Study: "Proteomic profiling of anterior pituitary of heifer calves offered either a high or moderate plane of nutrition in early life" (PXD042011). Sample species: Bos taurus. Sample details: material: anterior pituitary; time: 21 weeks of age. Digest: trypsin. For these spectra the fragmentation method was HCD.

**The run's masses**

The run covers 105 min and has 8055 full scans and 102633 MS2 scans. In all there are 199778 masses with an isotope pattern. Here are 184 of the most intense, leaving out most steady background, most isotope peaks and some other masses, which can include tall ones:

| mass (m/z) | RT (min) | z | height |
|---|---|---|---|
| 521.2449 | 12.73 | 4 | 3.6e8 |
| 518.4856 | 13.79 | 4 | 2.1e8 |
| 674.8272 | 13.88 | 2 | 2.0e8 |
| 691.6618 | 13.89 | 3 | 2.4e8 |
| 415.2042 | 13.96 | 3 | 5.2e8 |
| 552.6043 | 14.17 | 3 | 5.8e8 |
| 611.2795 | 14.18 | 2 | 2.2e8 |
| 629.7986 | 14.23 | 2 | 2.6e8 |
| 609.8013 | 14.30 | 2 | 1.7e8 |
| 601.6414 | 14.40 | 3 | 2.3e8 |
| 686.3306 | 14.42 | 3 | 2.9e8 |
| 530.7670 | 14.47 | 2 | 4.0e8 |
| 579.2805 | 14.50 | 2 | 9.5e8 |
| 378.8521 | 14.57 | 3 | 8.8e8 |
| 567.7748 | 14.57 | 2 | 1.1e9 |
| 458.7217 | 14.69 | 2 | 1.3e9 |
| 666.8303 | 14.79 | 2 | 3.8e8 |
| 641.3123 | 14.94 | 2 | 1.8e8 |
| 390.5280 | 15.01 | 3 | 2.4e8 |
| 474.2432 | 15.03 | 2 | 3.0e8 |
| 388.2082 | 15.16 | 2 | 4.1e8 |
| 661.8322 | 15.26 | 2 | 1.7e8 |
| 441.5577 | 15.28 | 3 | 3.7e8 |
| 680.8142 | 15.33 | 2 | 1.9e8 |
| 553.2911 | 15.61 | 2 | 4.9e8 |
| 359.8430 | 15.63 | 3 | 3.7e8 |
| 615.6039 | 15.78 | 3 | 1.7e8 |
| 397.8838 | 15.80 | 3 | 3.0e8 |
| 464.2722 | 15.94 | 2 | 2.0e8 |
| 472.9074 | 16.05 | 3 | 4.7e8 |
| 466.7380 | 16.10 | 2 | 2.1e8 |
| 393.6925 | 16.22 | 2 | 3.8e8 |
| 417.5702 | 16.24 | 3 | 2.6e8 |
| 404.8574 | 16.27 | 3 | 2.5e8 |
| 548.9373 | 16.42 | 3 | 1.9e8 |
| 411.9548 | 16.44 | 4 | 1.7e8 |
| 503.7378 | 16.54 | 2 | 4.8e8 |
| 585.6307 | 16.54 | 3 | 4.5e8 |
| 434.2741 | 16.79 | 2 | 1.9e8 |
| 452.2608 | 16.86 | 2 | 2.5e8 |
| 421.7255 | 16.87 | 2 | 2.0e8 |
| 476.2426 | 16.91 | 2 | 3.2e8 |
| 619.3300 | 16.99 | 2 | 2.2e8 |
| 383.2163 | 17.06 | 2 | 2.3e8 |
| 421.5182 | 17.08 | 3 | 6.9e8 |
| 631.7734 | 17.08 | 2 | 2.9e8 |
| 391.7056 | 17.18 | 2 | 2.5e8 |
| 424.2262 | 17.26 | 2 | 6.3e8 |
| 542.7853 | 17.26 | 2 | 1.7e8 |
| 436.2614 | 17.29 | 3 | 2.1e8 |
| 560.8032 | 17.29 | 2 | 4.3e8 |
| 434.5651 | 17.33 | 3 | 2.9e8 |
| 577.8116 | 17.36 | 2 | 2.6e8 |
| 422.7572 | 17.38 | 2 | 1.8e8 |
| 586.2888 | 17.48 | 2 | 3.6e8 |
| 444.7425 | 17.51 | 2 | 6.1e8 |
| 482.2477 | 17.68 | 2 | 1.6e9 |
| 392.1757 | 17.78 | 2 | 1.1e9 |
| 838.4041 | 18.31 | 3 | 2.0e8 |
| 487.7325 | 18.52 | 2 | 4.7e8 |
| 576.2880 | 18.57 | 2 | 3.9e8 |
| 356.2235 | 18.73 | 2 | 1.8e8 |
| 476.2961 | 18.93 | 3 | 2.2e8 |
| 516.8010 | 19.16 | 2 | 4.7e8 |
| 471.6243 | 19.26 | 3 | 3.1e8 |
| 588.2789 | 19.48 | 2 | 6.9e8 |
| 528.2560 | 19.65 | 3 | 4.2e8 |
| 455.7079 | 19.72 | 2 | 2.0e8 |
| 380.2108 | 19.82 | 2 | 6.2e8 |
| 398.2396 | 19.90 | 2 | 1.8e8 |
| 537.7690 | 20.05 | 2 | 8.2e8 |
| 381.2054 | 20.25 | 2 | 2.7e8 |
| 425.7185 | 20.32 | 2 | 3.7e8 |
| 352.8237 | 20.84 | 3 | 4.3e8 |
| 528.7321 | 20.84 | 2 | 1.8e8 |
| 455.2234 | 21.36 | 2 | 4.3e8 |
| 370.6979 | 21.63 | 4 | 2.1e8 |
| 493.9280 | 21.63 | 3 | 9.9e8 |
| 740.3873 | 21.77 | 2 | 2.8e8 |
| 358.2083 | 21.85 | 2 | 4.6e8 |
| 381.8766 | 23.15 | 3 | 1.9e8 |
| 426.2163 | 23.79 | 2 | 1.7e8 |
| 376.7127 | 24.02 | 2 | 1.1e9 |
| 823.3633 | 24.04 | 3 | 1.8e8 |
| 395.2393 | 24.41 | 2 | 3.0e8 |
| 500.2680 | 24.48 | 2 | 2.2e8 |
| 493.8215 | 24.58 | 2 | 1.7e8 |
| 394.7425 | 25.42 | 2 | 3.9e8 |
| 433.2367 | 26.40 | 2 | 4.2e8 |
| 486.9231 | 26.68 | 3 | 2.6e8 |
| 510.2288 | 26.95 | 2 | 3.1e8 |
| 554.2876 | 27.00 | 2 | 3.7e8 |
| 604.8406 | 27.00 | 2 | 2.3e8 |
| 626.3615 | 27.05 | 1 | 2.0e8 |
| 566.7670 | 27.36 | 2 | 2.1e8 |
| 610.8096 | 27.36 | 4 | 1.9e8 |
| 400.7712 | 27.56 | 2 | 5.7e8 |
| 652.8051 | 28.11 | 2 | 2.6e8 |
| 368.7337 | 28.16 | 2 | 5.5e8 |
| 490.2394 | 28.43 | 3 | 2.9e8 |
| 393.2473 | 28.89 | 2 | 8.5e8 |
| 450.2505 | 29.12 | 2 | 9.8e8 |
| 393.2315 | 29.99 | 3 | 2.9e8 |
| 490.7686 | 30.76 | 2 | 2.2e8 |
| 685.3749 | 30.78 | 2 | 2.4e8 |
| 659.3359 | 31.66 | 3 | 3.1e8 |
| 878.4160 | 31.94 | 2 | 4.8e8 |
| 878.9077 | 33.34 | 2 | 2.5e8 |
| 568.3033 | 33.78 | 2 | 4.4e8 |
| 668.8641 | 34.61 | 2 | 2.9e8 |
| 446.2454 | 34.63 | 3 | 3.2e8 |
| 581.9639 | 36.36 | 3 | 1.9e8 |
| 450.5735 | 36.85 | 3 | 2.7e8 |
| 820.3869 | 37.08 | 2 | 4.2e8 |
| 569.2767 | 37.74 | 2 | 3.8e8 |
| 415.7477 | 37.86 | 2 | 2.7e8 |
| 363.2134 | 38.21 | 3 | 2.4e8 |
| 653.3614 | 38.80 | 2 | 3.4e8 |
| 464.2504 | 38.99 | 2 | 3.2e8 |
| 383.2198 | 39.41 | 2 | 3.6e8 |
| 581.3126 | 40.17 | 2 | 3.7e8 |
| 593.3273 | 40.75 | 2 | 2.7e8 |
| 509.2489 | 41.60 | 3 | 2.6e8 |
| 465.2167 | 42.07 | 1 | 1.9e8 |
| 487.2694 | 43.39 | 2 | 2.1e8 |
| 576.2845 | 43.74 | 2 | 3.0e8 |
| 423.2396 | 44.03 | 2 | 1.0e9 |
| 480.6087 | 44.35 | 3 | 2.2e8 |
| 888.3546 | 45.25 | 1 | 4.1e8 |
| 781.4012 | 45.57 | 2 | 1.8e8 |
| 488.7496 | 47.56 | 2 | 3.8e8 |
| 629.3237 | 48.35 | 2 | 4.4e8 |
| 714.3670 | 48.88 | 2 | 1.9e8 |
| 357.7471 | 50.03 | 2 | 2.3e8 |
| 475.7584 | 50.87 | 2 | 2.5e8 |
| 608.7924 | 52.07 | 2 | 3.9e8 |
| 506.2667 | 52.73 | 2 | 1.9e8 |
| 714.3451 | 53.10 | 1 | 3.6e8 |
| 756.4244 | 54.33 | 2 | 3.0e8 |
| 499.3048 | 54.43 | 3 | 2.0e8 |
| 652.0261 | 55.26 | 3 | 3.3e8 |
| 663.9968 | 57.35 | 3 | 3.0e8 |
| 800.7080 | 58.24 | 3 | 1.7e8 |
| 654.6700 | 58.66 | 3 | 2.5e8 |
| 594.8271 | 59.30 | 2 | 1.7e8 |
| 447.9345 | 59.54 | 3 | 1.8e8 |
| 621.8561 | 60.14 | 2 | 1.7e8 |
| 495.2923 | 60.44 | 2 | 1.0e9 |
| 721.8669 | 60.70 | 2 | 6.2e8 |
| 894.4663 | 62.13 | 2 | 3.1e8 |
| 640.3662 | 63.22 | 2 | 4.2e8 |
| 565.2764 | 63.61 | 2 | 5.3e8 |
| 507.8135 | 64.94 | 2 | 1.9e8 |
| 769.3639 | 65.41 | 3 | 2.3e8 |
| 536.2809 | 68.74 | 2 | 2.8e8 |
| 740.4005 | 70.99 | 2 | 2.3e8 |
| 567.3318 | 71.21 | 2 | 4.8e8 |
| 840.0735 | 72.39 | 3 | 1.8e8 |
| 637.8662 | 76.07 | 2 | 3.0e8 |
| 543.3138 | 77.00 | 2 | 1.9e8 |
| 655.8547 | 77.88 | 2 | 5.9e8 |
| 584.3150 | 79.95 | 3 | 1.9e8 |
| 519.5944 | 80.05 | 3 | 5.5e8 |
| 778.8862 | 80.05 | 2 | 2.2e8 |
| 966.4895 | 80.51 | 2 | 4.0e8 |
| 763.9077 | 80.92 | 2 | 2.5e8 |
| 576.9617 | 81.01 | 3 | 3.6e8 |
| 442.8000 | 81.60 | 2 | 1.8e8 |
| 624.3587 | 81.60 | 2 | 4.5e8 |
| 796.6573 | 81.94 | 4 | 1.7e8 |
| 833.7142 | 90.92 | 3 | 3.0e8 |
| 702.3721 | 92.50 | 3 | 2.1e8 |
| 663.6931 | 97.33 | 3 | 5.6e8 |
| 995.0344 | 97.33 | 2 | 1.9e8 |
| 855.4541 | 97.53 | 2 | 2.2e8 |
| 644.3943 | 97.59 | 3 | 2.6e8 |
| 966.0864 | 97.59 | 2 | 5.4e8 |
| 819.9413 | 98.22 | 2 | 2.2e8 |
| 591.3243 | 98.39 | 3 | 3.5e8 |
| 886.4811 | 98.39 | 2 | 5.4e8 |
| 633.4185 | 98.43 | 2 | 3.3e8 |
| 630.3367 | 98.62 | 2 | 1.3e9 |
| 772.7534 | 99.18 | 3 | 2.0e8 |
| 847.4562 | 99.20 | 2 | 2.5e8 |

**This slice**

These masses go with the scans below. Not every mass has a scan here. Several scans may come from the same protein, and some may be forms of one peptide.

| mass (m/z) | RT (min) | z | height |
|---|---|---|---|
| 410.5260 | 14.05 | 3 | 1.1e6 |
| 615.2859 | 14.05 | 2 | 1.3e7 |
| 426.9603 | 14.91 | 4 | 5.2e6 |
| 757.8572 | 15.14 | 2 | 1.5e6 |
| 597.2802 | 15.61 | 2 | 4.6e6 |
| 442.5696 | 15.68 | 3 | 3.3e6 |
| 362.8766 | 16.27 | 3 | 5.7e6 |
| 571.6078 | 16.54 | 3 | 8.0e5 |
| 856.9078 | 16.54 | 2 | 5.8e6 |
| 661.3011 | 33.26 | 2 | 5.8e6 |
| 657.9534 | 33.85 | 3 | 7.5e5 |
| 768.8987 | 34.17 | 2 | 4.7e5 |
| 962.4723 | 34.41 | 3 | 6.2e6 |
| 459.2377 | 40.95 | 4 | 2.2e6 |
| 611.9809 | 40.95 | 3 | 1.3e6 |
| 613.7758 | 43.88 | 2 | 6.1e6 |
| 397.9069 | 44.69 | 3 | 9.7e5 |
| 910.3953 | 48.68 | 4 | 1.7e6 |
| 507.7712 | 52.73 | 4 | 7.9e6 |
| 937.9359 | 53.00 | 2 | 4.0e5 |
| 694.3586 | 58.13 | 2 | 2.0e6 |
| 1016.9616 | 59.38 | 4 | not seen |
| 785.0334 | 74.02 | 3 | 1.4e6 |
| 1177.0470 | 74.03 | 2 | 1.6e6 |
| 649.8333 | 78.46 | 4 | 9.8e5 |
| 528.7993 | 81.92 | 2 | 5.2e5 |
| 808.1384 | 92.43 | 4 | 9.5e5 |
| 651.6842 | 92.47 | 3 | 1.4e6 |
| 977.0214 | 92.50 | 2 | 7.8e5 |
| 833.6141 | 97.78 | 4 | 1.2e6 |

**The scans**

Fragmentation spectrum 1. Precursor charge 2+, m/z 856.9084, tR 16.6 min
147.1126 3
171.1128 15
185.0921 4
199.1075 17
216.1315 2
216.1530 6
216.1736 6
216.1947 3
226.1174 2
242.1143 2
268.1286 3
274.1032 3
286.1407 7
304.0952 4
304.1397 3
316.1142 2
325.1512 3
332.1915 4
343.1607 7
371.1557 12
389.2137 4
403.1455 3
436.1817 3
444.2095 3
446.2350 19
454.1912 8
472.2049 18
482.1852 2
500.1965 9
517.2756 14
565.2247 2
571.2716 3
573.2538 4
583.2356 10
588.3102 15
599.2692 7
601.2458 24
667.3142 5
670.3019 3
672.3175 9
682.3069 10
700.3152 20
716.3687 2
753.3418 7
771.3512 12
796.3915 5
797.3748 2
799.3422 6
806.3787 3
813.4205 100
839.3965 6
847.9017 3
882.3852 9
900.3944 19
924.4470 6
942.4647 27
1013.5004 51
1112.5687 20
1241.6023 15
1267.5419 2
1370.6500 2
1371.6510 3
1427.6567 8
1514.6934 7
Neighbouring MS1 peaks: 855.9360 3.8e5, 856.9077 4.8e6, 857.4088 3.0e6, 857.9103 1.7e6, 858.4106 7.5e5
Proposed peptide: TPSGEEVAEPQAAGGGQK - 0.99
Annotated peaks: 147.11 = y1+ | 171.11 = a2+ | 185.09 = internal-PS | 199.11 = b2+ | 226.12 = internal-PQ | 242.11 = internal-PSG | 268.13 = b3-H2O+ | 274.10 = internal-SGE | 286.14 = b3+ | 316.11 = internal-GEE | 325.15 = b4-H2O+ | 332.19 = y3+ | 343.16 = b4+ | 371.16 = internal-PSGE | 389.21 = y4+ | 403.15 = internal-SGEE | 444.21 = a5+ | 446.24 = y5+ | 454.19 = b5-H2O+ | 472.20 = b5+ | 500.20 = internal-PSGEE | 517.28 = y6+ | 573.25 = a6+ | 583.24 = b6-H2O+ | 588.31 = y7+ | 599.27 = internal-PSGEEV | 601.25 = b6+ | 672.32 = a7+ | 682.31 = b7-H2O+ | 700.32 = b7+ | 716.37 = y8+ | 753.34 = b8-H2O+ | 771.35 = b8+ | 796.39 = y9-NH3+ | 797.37 = y17-H2O++ | 806.38 = y17++ | 813.42 = y9+ | 847.90 = prec-H2O++ | 882.39 = b9-H2O+ | 900.39 = b9+ | 924.45 = y10-H2O+ | 942.46 = y10+ | 1013.50 = y11+ | 1112.57 = y12+ | 1241.60 = y13+ | 1370.65 = y14+ | 1371.65 = y14+ isotope | 1514.69 = y16+

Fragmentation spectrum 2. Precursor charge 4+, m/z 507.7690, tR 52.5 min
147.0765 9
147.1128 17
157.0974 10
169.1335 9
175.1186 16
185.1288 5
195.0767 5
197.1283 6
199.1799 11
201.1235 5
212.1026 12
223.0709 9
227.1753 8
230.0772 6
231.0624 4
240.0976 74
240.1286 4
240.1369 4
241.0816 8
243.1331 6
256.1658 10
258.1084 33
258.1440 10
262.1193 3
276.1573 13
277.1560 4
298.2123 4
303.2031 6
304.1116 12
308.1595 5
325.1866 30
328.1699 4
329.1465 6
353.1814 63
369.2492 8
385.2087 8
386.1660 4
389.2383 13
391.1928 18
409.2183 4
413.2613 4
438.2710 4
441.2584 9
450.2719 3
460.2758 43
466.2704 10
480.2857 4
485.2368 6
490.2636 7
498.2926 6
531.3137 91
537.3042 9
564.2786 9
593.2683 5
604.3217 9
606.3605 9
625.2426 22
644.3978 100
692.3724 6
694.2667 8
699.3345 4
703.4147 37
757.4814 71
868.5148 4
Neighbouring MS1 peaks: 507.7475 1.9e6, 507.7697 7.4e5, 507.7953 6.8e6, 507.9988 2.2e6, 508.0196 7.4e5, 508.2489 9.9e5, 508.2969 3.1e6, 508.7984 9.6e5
Proposed peptide: GRNIYLEDIYVKPEYR - 0.90
Annotated peaks: 175.12 = y1+ | 328.17 = b3+ | 413.26 = a4+ | 441.26 = b4+ | 564.28 = y4+ | 604.32 = b5+ | 692.37 = y5+

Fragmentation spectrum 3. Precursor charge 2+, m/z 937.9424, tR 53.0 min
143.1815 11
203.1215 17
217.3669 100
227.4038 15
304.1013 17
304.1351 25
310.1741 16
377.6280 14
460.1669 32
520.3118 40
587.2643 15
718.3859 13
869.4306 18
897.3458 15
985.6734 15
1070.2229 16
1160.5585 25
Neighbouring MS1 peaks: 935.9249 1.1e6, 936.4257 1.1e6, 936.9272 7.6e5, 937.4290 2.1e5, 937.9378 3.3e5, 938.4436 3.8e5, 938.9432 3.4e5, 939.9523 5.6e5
Proposed peptide: MVQNNQGAYFSDPIYK - 0.90
Annotated peaks: 203.12 = a2+ | 310.17 = y2+ | 520.31 = y4+ | 587.26 = b5+ | 869.43 = y7+ | 1160.56 = y10+

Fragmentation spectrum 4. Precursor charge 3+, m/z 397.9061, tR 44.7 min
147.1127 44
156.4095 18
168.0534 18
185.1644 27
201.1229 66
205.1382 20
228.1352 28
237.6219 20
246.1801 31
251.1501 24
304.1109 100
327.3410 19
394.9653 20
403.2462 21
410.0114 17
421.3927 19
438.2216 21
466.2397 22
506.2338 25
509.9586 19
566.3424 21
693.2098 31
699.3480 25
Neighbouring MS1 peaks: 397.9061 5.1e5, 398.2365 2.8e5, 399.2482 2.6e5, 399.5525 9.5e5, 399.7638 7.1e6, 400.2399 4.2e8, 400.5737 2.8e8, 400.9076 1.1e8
Proposed peptide: no reliable match

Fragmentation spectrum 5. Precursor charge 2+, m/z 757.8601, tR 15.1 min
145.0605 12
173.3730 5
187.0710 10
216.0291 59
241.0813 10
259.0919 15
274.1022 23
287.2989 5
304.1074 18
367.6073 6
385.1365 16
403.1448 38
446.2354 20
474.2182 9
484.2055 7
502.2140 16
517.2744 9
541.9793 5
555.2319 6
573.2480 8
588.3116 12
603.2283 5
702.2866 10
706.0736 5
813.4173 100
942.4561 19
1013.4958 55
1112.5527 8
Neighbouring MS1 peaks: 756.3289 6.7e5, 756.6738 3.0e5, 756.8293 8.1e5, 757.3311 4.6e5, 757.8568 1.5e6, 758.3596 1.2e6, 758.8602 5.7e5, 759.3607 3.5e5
Relative to scan 1, the neutral mass is about 198.10 Da lighter. The peaks in common include that scan's y5+, y6+, y7+, y9+, y10+, y11+ and y12+. Shifted by that mass: scan 1's b4+ to 145.06 (b2+ here), b5+ to 274.10 (b3+ here), b6+ to 403.14 (b4+ here), b7+ to 502.21 (b5+ here), b8+ to 573.25 (b6+ here).
Proposed peptide: SGEEVAEPQAAGGGQK - 0.99
Annotated peaks: 145.06 = b2+ | 187.07 = internal-GE | 241.08 = internal-EE-H2O | 259.09 = internal-EE | 274.10 = b3+ | 385.14 = b4-H2O+ | 403.14 = b4+ | 446.24 = y5+ | 474.22 = a5+ | 484.21 = b5-H2O+ | 502.21 = b5+ | 517.27 = y6+ | 555.23 = b6-H2O+ | 573.25 = b6+ | 588.31 = y7+ | 702.29 = b7+ | 813.42 = y9+ | 942.46 = y10+ | 1013.50 = y11+ | 1112.55 = y12+

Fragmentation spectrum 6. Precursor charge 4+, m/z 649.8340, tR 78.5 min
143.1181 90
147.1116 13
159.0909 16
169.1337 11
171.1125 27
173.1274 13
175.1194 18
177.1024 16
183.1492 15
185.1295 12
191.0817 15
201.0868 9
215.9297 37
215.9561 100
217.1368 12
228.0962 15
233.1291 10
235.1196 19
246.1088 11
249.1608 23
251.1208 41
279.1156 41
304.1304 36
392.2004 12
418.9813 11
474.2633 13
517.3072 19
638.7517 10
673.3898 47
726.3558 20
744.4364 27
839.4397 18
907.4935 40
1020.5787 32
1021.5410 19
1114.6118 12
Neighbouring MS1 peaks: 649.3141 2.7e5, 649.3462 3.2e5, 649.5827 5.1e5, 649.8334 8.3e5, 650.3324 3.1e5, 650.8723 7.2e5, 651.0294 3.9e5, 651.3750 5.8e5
Proposed peptide: unknown

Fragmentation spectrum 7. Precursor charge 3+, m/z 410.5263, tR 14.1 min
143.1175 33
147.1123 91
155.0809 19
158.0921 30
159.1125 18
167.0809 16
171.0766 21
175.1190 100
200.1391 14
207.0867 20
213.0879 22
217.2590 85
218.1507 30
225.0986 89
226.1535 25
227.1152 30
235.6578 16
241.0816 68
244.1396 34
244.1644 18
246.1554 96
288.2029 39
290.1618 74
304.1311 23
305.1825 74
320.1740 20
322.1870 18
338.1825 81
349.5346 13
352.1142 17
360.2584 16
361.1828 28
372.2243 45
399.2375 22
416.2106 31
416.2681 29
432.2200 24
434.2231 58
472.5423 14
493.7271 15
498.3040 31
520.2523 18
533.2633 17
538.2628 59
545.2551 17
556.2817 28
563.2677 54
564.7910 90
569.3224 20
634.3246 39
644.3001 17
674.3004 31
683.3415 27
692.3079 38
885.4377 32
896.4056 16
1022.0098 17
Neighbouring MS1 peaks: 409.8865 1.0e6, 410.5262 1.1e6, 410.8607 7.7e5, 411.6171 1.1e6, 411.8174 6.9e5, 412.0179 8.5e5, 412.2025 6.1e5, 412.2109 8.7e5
Proposed peptide: HSLAEEEESAK - 0.99
Annotated peaks: 147.11 = y1+ | 200.14 = y2-H2O+ | 207.09 = b2-H2O+ | 218.15 = y2+ | 225.10 = b2+ | 305.18 = y3+ | 320.17 = b3-H2O+ | 338.18 = b3+ | 416.21 = y4-H2O+ | 434.22 = y4+ | 520.25 = b5-H2O+ | 538.26 = b5+ | 545.26 = y5-H2O+ | 563.27 = y5+ | 674.30 = y6-H2O+ | 692.31 = y6+

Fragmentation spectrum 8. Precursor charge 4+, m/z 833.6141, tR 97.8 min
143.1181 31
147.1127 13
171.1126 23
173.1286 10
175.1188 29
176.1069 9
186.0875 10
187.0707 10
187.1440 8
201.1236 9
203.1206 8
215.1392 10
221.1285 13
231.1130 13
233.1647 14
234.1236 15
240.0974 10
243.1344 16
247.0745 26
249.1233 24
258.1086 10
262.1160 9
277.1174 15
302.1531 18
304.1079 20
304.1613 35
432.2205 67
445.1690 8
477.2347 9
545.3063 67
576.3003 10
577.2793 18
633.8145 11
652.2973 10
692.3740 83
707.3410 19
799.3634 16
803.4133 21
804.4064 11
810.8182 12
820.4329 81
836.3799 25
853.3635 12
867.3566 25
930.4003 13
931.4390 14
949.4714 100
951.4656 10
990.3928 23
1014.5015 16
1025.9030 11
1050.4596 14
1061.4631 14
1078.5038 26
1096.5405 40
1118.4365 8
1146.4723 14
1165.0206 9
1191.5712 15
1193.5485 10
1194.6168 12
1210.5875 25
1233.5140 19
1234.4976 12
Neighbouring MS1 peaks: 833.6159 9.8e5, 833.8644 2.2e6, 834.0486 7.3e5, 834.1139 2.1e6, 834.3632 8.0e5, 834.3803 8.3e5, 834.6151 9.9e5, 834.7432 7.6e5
Proposed peptide: FTLDC(gsh)THPVEDGIMDAANFEQFLQER - 0.80 or something unlisted - 0.20
Annotated peaks: 143.12 = internal-GI-CO | 171.11 = internal-GI | 175.12 = y1+ | 186.09 = internal-AN | 187.07 = internal-DA | 187.14 = internal-TL-CO | 215.14 = internal-TL | 221.13 = a2+ | 231.11 = b2-H2O+ | 234.12 = internal-NF-CO | 240.10 = internal-EQ-H2O | 247.07 = internal-MD | 249.12 = b2+ | 258.11 = internal-EQ | 262.12 = internal-NF | 277.12 = internal-FE | 302.15 = internal-GIM | 304.16 = y2+ | 432.22 = y3+ | 477.23 = b4+ | 545.31 = y4+ | 692.37 = y5+ | 803.41 = y6-NH3+ | 810.82 = b12++ | 820.43 = y6+ | 867.36 = b13++ | 949.47 = y7+ | 990.39 = b15++ | 1025.90 = b16++ | 1096.54 = y8+ | 1165.02 = y20-NH3++ | 1193.55 = y9-NH3+ | 1210.59 = y9+

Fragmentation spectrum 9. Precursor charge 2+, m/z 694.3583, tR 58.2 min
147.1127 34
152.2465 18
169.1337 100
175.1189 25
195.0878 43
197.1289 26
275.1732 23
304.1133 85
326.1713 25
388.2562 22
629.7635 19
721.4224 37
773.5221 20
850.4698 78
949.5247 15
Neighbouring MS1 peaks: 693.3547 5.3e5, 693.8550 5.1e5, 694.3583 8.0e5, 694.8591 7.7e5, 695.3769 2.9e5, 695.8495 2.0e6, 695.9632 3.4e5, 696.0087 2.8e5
Proposed peptide: (pyro)-QTEPVEAYVIQK - 0.99
Annotated peaks: 147.11 = y1+ | 275.17 = y2+ | 326.17 = internal-EPV | 388.26 = y3+ | 721.42 = y6+ | 850.47 = y7+ | 949.52 = y8+

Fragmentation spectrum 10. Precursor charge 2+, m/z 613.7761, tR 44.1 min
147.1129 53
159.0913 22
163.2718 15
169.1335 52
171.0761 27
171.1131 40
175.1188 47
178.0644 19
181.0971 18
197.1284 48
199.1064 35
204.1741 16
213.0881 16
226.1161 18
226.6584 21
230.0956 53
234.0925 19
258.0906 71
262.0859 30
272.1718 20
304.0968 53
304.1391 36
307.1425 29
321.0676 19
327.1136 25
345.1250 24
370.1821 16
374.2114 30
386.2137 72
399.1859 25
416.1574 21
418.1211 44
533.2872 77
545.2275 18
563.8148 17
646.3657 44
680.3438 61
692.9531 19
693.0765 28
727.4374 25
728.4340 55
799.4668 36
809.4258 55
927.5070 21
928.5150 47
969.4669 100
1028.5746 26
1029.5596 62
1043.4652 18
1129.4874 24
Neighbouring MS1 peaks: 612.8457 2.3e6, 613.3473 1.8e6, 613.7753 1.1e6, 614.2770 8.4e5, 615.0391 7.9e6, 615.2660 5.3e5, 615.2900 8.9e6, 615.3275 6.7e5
Proposed peptide: PC(cam)C(cam)YIFPGGR - 0.99
Annotated peaks: 175.12 = y1+ | 230.10 = a2+ | 258.09 = b2+ | 386.21 = y4+ | 418.12 = b3+ | 533.29 = y5+ | 646.37 = y6+ | 809.43 = y7+ | 969.47 = y8+ | 1129.49 = y9+

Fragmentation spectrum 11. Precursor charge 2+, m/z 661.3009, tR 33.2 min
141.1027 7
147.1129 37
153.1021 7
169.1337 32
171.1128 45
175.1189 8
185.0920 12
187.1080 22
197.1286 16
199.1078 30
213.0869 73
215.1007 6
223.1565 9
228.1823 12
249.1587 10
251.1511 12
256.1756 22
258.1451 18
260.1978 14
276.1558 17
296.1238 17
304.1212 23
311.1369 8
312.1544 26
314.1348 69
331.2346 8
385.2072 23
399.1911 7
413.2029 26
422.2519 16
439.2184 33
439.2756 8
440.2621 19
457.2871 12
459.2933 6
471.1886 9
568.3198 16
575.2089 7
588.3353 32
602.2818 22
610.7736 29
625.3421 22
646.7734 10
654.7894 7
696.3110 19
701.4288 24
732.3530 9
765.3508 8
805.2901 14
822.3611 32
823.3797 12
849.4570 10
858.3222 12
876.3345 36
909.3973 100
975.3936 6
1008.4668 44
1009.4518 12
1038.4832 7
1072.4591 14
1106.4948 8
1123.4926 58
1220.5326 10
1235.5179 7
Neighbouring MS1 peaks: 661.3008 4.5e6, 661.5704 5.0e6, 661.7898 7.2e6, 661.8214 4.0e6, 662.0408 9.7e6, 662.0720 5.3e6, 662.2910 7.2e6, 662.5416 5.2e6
Proposed peptide: TPDVSGYYYEK - 0.99
Annotated peaks: 147.11 = y1+ | 171.11 = a2+ | 185.09 = internal-PD-CO | 187.11 = internal-VS | 199.11 = b2+ | 213.09 = internal-PD | 215.10 = internal-DV | 258.15 = y2-H2O+ | 276.16 = y2+ | 296.12 = b3-H2O+ | 312.15 = internal-PDV | 314.13 = b3+ | 385.21 = a4+ | 413.20 = b4+ | 439.22 = y3+ | 471.19 = internal-SGYY | 602.28 = y4+ | 610.77 = y10++ | 765.35 = y5+ | 822.36 = y6+ | 909.40 = y7+ | 1008.47 = y8+ | 1123.49 = y9+
Probable co-eluting peptide: RVPSQGSTEDDRQDENQIEQALK [z=4] - 256.18 = b2+ | 260.20 = y2+ | 331.23 = y3+ | 440.26 = b4+ | 459.29 = y4+ | 568.32 = b5+ | 588.34 = y5+ | 625.34 = b6+

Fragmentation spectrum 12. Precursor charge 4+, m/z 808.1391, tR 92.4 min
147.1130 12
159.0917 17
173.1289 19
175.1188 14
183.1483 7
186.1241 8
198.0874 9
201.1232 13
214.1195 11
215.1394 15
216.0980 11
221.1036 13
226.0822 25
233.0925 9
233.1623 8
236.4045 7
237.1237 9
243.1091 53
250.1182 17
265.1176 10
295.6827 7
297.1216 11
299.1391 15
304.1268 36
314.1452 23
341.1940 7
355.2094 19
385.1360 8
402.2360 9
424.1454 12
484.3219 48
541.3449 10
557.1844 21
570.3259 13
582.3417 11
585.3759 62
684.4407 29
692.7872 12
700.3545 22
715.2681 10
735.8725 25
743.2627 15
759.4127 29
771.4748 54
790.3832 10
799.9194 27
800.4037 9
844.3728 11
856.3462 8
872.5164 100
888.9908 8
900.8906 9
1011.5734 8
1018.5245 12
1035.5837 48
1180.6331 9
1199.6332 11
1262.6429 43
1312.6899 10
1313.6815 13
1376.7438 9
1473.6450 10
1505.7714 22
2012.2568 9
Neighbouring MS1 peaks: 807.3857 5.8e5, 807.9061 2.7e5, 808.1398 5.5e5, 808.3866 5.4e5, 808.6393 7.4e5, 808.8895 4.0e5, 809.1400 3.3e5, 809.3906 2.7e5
Proposed peptide: NQAFIEMHTEEAANTMVNYYTSVTPVLR - 0.90
Annotated peaks: 173.13 = internal-VT-CO | 175.12 = y1+ | 186.12 = internal-VN-CO | 198.09 = internal-NT-H2O | 201.12 = internal-VT | 214.12 = internal-VN | 216.10 = internal-NT | 226.08 = b2-NH3+ | 237.12 = internal-YT-CO | 243.11 = b2+ | 265.12 = internal-YT | 297.12 = b3-NH3+ | 314.15 = b3+ | 484.32 = y4+ | 585.38 = y5+ | 684.44 = y6+ | 771.47 = y7+ | 844.37 = b15++ | 872.52 = y8+ | 900.89 = b16-H2O++ | 1035.58 = y9+ | 1180.63 = y10-H2O+ | 1312.69 = y11+

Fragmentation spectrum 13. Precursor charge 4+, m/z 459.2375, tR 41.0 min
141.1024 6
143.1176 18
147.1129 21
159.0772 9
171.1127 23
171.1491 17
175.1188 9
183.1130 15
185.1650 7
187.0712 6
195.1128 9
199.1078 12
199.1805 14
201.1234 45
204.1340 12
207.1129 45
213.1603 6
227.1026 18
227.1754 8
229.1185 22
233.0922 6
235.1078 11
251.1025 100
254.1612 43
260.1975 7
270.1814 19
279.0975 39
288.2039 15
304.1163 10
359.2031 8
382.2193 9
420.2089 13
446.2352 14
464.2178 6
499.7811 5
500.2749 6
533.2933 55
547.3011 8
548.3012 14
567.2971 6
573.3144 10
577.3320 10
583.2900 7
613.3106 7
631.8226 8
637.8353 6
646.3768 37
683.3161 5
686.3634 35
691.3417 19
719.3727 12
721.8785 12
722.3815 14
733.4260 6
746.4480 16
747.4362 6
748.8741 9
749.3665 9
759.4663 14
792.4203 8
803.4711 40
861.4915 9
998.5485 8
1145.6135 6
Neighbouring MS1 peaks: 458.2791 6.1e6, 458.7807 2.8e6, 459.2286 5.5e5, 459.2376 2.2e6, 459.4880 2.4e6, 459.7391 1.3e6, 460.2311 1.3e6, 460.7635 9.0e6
Proposed peptide: IDYAPEFHQRPGYLK - 0.99
Annotated peaks: 147.11 = y1+ | 201.12 = a2+ | 229.12 = b2+ | 260.20 = y2+ | 499.78 = y8++ | 573.31 = y9++ | 577.33 = y5+ | 637.84 = y10++ | 686.36 = y11++ | 721.88 = y12++ | 722.38 = y12++ isotope | 733.43 = y6+ | 861.49 = y7+ | 998.55 = y8+ | 1145.61 = y9+
Probable co-eluting peptide: RPFFPFHSPSR [z=3] - 175.12 = y1+ | 254.16 = b2+ | 359.20 = y3+ | 446.24 = y4+ | 548.30 = b4+ | 583.29 = y5+ | 792.42 = b6+

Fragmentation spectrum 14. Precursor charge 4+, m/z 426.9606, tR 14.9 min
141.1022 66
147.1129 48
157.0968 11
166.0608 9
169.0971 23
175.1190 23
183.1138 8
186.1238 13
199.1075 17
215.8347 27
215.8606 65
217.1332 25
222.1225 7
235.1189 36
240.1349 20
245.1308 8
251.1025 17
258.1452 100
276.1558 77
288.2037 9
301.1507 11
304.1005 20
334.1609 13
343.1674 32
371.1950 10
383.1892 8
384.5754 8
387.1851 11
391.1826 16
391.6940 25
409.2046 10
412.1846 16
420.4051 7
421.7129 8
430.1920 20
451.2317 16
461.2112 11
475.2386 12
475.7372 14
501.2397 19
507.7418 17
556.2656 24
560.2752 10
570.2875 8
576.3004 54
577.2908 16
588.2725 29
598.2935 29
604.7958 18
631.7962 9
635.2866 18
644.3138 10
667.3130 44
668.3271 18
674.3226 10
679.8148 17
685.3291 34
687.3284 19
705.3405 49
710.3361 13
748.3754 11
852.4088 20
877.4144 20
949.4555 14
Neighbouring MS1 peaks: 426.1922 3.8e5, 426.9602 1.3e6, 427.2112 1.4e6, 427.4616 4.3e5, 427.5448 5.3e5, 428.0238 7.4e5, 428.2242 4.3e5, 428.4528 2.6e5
Proposed peptide: APGRGTESPFEGKDEK - 0.99
Annotated peaks: 141.10 = a2+ | 147.11 = y1+ | 169.10 = b2+ | 258.15 = y2-H2O+ | 276.16 = y2+ | 301.15 = internal-GKD | 391.18 = y3+ | 430.19 = internal-EGKD | 475.24 = y8++ | 556.27 = b11-H2O++ | 576.30 = y5+ | 598.29 = internal-PGRGTE | 687.33 = y6-H2O+ | 705.34 = y6+ | 852.41 = y7+ | 949.46 = y8+

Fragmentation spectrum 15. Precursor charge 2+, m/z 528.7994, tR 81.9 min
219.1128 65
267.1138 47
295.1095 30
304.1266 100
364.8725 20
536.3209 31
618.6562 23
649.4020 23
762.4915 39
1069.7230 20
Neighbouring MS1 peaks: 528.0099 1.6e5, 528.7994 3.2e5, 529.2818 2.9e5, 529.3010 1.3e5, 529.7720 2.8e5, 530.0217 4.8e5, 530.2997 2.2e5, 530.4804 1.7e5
Proposed peptide: YMIILFTR - 0.90
Annotated peaks: 267.11 = a2+ | 295.11 = b2+ | 536.32 = y4+ | 649.40 = y5+ | 762.49 = y6+

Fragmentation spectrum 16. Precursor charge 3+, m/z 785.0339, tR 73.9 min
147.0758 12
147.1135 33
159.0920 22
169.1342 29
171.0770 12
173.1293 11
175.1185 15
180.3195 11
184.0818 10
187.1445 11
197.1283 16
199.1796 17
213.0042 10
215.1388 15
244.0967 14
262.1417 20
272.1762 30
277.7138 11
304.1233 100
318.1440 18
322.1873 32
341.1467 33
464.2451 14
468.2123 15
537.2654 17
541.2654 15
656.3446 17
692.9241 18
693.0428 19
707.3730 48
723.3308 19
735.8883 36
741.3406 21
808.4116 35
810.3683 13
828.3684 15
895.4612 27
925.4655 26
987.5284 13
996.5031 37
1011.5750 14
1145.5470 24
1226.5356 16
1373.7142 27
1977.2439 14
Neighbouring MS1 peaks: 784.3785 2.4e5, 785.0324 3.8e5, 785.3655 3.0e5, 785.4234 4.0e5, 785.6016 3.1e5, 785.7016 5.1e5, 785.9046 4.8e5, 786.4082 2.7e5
Proposed peptide: EASPDQISPVSDMTSTGLFQDK - 0.90
Annotated peaks: 147.11 = y1+ | 262.14 = y2+ | 341.15 = internal-PDQ | 537.27 = y4+ | 541.27 = internal-PDQIS | 707.37 = y6+ | 723.33 = b7-H2O+ | 741.34 = b7+ | 808.41 = y7+ | 810.37 = b8-H2O+ | 828.37 = b8+ | 895.46 = y8+ | 996.50 = y9+ | 1226.54 = b12+

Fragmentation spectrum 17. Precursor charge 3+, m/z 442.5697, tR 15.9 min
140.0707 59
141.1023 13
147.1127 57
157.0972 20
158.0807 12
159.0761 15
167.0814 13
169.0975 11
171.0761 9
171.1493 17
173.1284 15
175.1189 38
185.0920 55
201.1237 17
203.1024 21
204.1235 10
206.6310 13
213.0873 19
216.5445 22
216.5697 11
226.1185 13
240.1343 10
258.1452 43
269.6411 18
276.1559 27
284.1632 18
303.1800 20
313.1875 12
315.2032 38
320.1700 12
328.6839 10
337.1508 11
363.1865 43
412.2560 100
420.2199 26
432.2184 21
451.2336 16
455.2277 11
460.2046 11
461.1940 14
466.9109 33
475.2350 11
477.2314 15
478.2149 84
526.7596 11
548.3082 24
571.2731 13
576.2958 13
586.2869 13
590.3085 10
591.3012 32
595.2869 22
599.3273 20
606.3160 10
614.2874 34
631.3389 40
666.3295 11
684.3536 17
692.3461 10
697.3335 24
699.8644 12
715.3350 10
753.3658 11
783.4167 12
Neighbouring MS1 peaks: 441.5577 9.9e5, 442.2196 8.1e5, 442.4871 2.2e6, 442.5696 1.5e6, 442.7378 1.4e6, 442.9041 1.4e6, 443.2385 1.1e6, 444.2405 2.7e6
Proposed peptide: ETPSKEELPPAK - 0.90
Annotated peaks: 147.11 = y1+ | 201.12 = y2-NH3+ | 203.10 = a2+ | 206.63 = y4++ | 213.09 = b2-H2O+ | 313.19 = internal-PSK | 315.20 = y3+ | 412.26 = y4+ | 548.31 = y10++ | 571.27 = internal-PSKEE | 590.31 = b11++ | 684.35 = internal-PSKEEL | 783.42 = y7+

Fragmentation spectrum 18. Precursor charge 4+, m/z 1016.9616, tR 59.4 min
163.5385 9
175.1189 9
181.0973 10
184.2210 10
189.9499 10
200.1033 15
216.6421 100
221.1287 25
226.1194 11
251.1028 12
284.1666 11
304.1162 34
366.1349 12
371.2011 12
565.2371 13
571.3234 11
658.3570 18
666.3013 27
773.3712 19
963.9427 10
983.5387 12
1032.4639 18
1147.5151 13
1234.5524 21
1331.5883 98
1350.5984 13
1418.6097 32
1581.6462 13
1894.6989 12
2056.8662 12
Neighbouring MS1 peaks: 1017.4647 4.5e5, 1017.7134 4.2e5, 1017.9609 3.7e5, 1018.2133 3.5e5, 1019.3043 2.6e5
Proposed peptide: QSPDHPTVGAGMLHITENGPTEVDYSPSDMQDSSLSHK - 0.90
Annotated peaks: 251.10 = internal-YS | 284.17 = y2+ | 371.20 = y3+ | 565.24 = b5+ | 571.32 = y5+ | 658.36 = y6+ | 666.30 = y12++ | 773.37 = y7+ | 1032.46 = y9+ | 1147.52 = y10+ | 1234.55 = y11+ | 1331.59 = y12+ | 1418.61 = y13+

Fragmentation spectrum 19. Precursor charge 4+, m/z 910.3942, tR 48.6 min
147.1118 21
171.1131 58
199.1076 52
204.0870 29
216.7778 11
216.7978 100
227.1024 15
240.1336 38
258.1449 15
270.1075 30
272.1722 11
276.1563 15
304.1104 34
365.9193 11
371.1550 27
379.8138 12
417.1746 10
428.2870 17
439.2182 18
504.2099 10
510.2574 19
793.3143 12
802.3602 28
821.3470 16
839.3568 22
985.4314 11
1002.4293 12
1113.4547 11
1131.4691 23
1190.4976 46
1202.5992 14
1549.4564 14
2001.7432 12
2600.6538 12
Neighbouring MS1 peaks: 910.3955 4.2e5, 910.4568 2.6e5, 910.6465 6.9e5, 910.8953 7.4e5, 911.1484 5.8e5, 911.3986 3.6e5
Proposed peptide: TPGDFSYAYEKPETTTRSPDEEGYDYEAYEK - 0.90
Annotated peaks: 147.11 = y1+ | 171.11 = a2+ | 199.11 = b2+ | 227.10 = internal-PE | 258.14 = y2-H2O+ | 270.11 = internal-PGD | 276.16 = y2+ | 371.16 = b4+ | 417.17 = internal-PGDF | 439.22 = y3+ | 504.21 = internal-PGDFS | 510.26 = y4+ | 802.36 = y6+ | 821.35 = b8-H2O+ | 839.36 = b8+ | 1002.43 = b9+ | 1113.45 = b10-H2O+ | 1131.47 = b10+ | 1190.50 = y20++

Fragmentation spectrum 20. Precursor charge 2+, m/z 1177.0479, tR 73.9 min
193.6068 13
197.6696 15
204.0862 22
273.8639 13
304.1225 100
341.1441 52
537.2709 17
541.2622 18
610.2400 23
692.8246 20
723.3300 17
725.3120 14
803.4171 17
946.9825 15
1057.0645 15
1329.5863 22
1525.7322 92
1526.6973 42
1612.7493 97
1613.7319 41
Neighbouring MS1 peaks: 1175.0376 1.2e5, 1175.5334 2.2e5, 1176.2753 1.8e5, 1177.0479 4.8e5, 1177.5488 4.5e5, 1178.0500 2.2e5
Proposed peptide: EASPDQISPVSDMTSTGLFQDK - 0.60 or something unlisted - 0.40
Annotated peaks: 341.14 = internal-PDQ | 537.27 = y4+ | 541.26 = internal-PDQIS | 610.24 = b6-H2O+ | 723.33 = b7-H2O+ | 1329.59 = y12+ | 1525.73 = y14+ | 1612.75 = y15+

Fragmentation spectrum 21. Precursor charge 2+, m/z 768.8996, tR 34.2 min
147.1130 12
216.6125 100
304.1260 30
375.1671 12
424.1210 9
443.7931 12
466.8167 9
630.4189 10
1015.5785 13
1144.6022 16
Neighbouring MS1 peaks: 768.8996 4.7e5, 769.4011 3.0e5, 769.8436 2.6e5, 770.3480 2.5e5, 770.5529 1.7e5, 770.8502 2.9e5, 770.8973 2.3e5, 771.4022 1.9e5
Proposed peptide: YTQEEQQTVALVK - 0.90
Annotated peaks: 147.11 = y1+ | 375.17 = b3-H2O+ | 630.42 = y6+ | 1015.58 = y9+ | 1144.60 = y10+

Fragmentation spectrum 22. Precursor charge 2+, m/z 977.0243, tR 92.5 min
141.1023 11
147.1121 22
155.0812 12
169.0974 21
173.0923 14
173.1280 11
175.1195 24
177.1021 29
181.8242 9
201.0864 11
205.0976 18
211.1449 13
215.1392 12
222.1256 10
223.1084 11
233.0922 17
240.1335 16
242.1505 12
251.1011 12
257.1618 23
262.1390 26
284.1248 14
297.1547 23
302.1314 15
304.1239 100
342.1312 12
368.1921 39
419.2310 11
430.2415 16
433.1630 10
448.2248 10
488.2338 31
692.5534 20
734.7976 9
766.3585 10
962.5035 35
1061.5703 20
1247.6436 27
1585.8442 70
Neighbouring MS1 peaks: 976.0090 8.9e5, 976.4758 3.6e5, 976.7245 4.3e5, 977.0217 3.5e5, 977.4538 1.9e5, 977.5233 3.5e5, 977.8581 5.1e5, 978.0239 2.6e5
Proposed peptide: APAQPLQWVSSQVLLC(cam)R - 0.99
Annotated peaks: 141.10 = a2+ | 169.10 = b2+ | 175.12 = y1+ | 222.13 = b3-H2O+ | 240.13 = b3+ | 297.15 = internal-PAQ | 368.19 = b4+ | 448.22 = y3+ | 962.50 = y8+ | 1061.57 = y9+ | 1247.64 = y10+ | 1585.84 = y13+

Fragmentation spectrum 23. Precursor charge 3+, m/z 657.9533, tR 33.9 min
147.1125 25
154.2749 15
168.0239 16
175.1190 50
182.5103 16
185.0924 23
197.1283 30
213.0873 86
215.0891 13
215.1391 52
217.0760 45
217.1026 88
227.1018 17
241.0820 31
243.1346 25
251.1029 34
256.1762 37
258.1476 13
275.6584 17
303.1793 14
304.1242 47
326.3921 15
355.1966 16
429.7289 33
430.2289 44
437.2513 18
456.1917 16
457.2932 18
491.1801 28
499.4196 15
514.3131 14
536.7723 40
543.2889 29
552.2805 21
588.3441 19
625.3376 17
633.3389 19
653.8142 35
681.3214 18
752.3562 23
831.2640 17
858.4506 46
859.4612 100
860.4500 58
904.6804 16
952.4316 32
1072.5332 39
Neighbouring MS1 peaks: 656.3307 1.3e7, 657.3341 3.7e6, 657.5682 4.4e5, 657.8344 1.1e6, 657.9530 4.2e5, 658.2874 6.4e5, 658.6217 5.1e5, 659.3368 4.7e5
Proposed peptide: EEDYEPEKAEAEDYVR - 0.90
Annotated peaks: 175.12 = y1+ | 241.08 = b2-H2O+ | 256.18 = y2-H2O+ | 437.25 = y3+ | 552.28 = y4+ | 653.81 = y11++ | 681.32 = y5+ | 752.36 = y6+ | 952.43 = y8+

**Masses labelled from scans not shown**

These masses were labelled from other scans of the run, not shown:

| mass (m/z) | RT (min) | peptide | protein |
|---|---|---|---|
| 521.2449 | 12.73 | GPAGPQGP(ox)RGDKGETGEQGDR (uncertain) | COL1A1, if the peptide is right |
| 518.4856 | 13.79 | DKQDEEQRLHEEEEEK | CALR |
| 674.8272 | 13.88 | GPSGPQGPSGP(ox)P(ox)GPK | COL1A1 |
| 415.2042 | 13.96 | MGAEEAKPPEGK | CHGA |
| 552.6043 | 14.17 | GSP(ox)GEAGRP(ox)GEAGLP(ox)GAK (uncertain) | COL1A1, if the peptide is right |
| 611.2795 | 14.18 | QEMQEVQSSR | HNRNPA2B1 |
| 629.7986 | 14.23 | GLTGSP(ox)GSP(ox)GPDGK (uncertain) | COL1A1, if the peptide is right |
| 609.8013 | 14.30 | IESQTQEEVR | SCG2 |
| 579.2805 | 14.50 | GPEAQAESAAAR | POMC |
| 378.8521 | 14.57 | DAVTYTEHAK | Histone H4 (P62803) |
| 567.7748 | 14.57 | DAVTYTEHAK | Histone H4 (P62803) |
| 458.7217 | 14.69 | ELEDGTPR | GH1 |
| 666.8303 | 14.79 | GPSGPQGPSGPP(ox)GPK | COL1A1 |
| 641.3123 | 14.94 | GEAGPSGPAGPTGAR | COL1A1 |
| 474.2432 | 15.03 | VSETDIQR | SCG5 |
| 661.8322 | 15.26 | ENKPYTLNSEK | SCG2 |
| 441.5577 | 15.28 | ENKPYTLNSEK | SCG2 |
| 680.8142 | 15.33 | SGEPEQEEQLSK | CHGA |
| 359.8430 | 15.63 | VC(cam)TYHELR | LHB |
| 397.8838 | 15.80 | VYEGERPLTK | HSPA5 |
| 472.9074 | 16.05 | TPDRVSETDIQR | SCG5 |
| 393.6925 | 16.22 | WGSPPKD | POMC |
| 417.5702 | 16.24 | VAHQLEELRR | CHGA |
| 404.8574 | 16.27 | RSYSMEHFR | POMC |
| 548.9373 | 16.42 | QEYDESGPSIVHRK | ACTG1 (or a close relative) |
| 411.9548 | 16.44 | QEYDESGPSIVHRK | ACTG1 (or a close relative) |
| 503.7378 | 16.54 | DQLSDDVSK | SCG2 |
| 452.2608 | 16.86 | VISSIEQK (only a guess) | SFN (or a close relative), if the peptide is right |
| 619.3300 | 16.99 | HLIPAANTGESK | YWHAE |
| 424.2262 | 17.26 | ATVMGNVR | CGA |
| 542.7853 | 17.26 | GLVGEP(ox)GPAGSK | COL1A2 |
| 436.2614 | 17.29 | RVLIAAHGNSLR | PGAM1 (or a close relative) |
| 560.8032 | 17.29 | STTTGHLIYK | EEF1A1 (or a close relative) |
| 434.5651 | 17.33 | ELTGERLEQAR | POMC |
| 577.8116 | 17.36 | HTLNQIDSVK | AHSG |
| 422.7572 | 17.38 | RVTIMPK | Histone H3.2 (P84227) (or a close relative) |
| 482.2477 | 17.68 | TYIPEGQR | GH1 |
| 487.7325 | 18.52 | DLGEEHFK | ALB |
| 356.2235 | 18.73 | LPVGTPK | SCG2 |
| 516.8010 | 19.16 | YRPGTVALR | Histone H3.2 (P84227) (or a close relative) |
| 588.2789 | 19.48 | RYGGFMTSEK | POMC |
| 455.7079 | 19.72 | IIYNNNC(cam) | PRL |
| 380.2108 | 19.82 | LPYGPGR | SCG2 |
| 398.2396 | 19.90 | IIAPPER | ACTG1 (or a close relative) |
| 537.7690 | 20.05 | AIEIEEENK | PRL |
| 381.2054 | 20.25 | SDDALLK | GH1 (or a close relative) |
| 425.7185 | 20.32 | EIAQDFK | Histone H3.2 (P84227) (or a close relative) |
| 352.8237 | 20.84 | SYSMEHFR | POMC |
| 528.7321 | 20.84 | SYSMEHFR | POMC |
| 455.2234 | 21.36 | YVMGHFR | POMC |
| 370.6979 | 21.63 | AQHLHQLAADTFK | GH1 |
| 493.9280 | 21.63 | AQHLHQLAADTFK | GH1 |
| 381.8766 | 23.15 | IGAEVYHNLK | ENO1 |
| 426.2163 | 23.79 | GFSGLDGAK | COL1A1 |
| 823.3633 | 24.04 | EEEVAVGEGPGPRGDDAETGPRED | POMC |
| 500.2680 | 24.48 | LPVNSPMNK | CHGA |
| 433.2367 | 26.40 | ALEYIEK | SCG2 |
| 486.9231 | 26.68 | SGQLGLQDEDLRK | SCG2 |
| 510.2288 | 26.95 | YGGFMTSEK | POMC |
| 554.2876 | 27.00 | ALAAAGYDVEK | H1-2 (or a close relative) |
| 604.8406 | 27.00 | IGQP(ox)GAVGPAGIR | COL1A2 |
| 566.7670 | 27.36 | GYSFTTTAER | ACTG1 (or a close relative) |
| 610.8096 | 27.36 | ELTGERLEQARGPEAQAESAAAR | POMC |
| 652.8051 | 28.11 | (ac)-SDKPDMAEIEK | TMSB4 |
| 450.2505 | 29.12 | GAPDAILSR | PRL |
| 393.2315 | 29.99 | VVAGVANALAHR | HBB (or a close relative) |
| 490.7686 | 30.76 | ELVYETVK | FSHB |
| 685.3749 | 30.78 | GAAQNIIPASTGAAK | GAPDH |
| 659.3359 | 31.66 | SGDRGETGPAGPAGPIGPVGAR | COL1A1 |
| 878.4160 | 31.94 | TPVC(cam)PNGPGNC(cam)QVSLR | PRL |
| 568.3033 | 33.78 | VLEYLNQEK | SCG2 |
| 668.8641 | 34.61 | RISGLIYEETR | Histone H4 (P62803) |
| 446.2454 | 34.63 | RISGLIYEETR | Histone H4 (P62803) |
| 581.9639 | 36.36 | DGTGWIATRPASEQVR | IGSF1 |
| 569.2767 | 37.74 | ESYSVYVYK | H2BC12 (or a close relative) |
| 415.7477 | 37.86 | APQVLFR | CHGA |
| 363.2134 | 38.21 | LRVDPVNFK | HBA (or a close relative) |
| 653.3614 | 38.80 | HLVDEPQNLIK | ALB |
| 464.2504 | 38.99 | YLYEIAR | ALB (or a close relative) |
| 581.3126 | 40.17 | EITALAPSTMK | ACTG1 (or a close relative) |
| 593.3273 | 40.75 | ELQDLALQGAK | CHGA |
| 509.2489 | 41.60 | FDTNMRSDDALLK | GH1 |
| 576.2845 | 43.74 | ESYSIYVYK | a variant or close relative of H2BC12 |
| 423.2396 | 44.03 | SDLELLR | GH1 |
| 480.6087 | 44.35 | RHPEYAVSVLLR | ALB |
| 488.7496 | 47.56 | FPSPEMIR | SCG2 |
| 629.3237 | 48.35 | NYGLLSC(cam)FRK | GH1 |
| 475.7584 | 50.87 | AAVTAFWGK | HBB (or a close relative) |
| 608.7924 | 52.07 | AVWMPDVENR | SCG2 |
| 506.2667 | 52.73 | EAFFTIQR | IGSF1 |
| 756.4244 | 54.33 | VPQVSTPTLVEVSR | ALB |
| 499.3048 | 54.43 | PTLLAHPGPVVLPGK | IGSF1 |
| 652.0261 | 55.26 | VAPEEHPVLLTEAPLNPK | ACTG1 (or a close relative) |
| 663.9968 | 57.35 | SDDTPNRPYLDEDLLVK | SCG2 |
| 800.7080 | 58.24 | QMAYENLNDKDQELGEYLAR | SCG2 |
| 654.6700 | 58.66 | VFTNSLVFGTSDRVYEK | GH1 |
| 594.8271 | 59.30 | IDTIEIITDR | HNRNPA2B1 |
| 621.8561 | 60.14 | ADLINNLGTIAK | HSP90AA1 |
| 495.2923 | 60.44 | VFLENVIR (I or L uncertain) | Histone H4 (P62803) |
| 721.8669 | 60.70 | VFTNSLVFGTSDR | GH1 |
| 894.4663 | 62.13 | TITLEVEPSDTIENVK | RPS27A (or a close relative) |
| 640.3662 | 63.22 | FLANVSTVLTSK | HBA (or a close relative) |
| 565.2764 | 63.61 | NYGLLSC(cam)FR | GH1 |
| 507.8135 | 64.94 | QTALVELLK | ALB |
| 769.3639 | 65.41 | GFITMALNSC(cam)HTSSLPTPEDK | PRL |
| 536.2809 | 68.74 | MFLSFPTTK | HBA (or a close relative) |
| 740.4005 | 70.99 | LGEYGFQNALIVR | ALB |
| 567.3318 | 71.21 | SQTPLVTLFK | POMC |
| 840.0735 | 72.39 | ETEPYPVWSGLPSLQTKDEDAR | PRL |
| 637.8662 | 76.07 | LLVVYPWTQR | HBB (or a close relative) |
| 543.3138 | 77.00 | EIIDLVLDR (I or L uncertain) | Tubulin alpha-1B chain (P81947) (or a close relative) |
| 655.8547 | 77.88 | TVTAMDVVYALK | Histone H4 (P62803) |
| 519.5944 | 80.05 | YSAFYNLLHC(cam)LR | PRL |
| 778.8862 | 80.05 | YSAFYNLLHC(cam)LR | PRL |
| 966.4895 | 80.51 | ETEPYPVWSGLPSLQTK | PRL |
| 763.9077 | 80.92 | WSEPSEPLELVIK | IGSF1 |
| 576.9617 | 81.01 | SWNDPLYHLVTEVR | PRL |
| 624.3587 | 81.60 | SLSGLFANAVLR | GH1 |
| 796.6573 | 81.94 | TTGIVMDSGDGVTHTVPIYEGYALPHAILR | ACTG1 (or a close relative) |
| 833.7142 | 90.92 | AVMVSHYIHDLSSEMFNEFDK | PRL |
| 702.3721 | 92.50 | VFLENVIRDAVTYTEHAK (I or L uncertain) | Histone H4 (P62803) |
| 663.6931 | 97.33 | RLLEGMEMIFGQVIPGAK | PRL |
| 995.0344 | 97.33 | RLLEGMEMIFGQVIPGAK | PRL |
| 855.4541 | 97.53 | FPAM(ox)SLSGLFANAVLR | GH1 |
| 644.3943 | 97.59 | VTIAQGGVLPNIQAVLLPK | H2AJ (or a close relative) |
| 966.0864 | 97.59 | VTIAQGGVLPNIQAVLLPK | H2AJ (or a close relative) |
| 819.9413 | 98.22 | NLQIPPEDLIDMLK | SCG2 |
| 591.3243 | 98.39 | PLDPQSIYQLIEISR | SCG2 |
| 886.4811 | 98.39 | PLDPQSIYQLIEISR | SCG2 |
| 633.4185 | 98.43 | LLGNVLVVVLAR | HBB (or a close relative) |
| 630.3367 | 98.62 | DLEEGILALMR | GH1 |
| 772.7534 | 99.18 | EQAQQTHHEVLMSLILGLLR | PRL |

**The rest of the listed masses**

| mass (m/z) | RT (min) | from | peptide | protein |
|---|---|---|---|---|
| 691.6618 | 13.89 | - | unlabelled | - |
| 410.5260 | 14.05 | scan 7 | HSLAEEEESAK | MAP1B |
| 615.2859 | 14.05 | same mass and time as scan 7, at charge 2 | HSLAEEEESAK | MAP1B |
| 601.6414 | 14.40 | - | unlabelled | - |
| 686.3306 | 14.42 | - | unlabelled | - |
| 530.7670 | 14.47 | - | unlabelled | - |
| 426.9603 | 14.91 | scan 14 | APGRGTESPFEGKDEK | MAP1B |
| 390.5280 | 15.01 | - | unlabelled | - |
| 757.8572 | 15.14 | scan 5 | SGEEVAEPQAAGGGQK | NPPC |
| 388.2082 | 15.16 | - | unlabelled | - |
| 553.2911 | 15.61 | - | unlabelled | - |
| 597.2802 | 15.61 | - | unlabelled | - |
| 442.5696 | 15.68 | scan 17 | ETPSKEELPPAK | MAP1B |
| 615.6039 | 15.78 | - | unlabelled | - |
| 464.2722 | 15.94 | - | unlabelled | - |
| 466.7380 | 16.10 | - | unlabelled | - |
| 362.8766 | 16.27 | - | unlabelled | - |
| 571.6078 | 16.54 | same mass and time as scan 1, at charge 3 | TPSGEEVAEPQAAGGGQK | NPPC |
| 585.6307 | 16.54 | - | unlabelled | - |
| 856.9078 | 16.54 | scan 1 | TPSGEEVAEPQAAGGGQK | NPPC |
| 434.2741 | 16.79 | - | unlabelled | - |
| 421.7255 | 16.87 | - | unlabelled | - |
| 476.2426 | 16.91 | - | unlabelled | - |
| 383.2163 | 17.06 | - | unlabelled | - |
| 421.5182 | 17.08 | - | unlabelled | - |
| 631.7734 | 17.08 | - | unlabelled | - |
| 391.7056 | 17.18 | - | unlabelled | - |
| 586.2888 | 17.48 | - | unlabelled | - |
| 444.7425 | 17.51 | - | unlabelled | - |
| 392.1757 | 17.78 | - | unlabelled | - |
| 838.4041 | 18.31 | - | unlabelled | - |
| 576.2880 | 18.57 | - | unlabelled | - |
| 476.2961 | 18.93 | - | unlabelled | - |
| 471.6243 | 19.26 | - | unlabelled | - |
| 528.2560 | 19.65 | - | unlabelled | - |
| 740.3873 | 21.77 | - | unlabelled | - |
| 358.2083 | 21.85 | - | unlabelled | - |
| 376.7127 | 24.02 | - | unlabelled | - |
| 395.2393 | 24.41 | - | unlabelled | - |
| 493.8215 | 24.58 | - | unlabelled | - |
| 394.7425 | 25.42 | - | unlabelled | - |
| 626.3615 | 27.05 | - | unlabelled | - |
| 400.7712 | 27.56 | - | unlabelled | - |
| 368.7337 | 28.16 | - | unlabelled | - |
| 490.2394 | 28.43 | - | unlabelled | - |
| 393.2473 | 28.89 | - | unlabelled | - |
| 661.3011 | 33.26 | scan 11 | TPDVSGYYYEK | MAP1B |
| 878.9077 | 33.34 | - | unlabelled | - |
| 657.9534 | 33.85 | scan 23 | EEDYEPEKAEAEDYVR | MAP1B |
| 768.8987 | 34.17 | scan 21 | YTQEEQQTVALVK | GIMAP7 |
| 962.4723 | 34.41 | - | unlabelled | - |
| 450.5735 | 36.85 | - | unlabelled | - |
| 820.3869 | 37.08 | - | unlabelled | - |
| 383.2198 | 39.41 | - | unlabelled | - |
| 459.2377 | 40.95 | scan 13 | IDYAPEFHQRPGYLK | YTHDC1 |
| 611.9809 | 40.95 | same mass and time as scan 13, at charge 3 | IDYAPEFHQRPGYLK | YTHDC1 |
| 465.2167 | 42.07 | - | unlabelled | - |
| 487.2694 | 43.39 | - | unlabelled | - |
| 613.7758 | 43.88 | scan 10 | PC(cam)C(cam)YIFPGGR | MAP1B |
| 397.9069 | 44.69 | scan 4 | unlabelled | - |
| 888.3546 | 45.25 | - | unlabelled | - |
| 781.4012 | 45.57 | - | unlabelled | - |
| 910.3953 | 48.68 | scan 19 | TPGDFSYAYEKPETTTRSPDEEGYDYEAYEK | MAP1B |
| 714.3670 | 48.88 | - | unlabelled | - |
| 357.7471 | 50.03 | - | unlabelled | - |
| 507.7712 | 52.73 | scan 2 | GRNIYLEDIYVKPEYR | SAT2 |
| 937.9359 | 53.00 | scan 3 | MVQNNQGAYFSDPIYK | GIMAP7 |
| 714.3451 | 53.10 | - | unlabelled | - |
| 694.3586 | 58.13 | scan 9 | (pyro)-QTEPVEAYVIQK | MAP1B |
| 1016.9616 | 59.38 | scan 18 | QSPDHPTVGAGMLHITENGPTEVDYSPSDMQDSSLSHK | MAP1B |
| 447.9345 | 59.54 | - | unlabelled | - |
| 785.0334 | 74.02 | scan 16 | EASPDQISPVSDMTSTGLFQDK | MAP1B |
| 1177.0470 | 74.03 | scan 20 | EASPDQISPVSDMTSTGLFQDK (uncertain) | MAP1B, if the peptide is right |
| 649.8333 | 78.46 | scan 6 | unlabelled | - |
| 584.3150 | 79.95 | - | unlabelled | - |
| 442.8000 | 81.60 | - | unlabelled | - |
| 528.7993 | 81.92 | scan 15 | YMIILFTR | GIMAP7 |
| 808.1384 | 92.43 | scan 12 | NQAFIEMHTEEAANTMVNYYTSVTPVLR | PTBP1 |
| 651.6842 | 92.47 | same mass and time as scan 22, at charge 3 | APAQPLQWVSSQVLLC(cam)R | TMEM201 |
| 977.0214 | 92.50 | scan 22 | APAQPLQWVSSQVLLC(cam)R | TMEM201 |
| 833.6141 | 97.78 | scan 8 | FTLDC(gsh)THPVEDGIMDAANFEQFLQER (uncertain) | RPL22, if the peptide is right |
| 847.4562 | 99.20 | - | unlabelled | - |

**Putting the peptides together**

- Scans 1 and 5: 2 peptides of C-type natriuretic peptide (NPPC, P55206). These scans cover residues 34-51 of its 126 residues.
- Scans 3, 15 and 21: 3 peptides of GTPase, IMAP family member 7 (GIMAP7, Q2KJJ4). These scans cover residues 104-116, 126-133 and 192-207 of its 293 residues.
- Scans 7, 9, 10, 11, 14, 16, 17, 18, 19 and 23: 10 peptides of Microtubule associated protein 1B (MAP1B, A0A3Q1MTY6). These scans cover residues 260-269, 604-615, 866-877, 966-976, 1028-1043, 1414-1451, 1660-1697, 1859-1889 and 1893-1903 of its 2463 residues. Scan 20 may belong here too.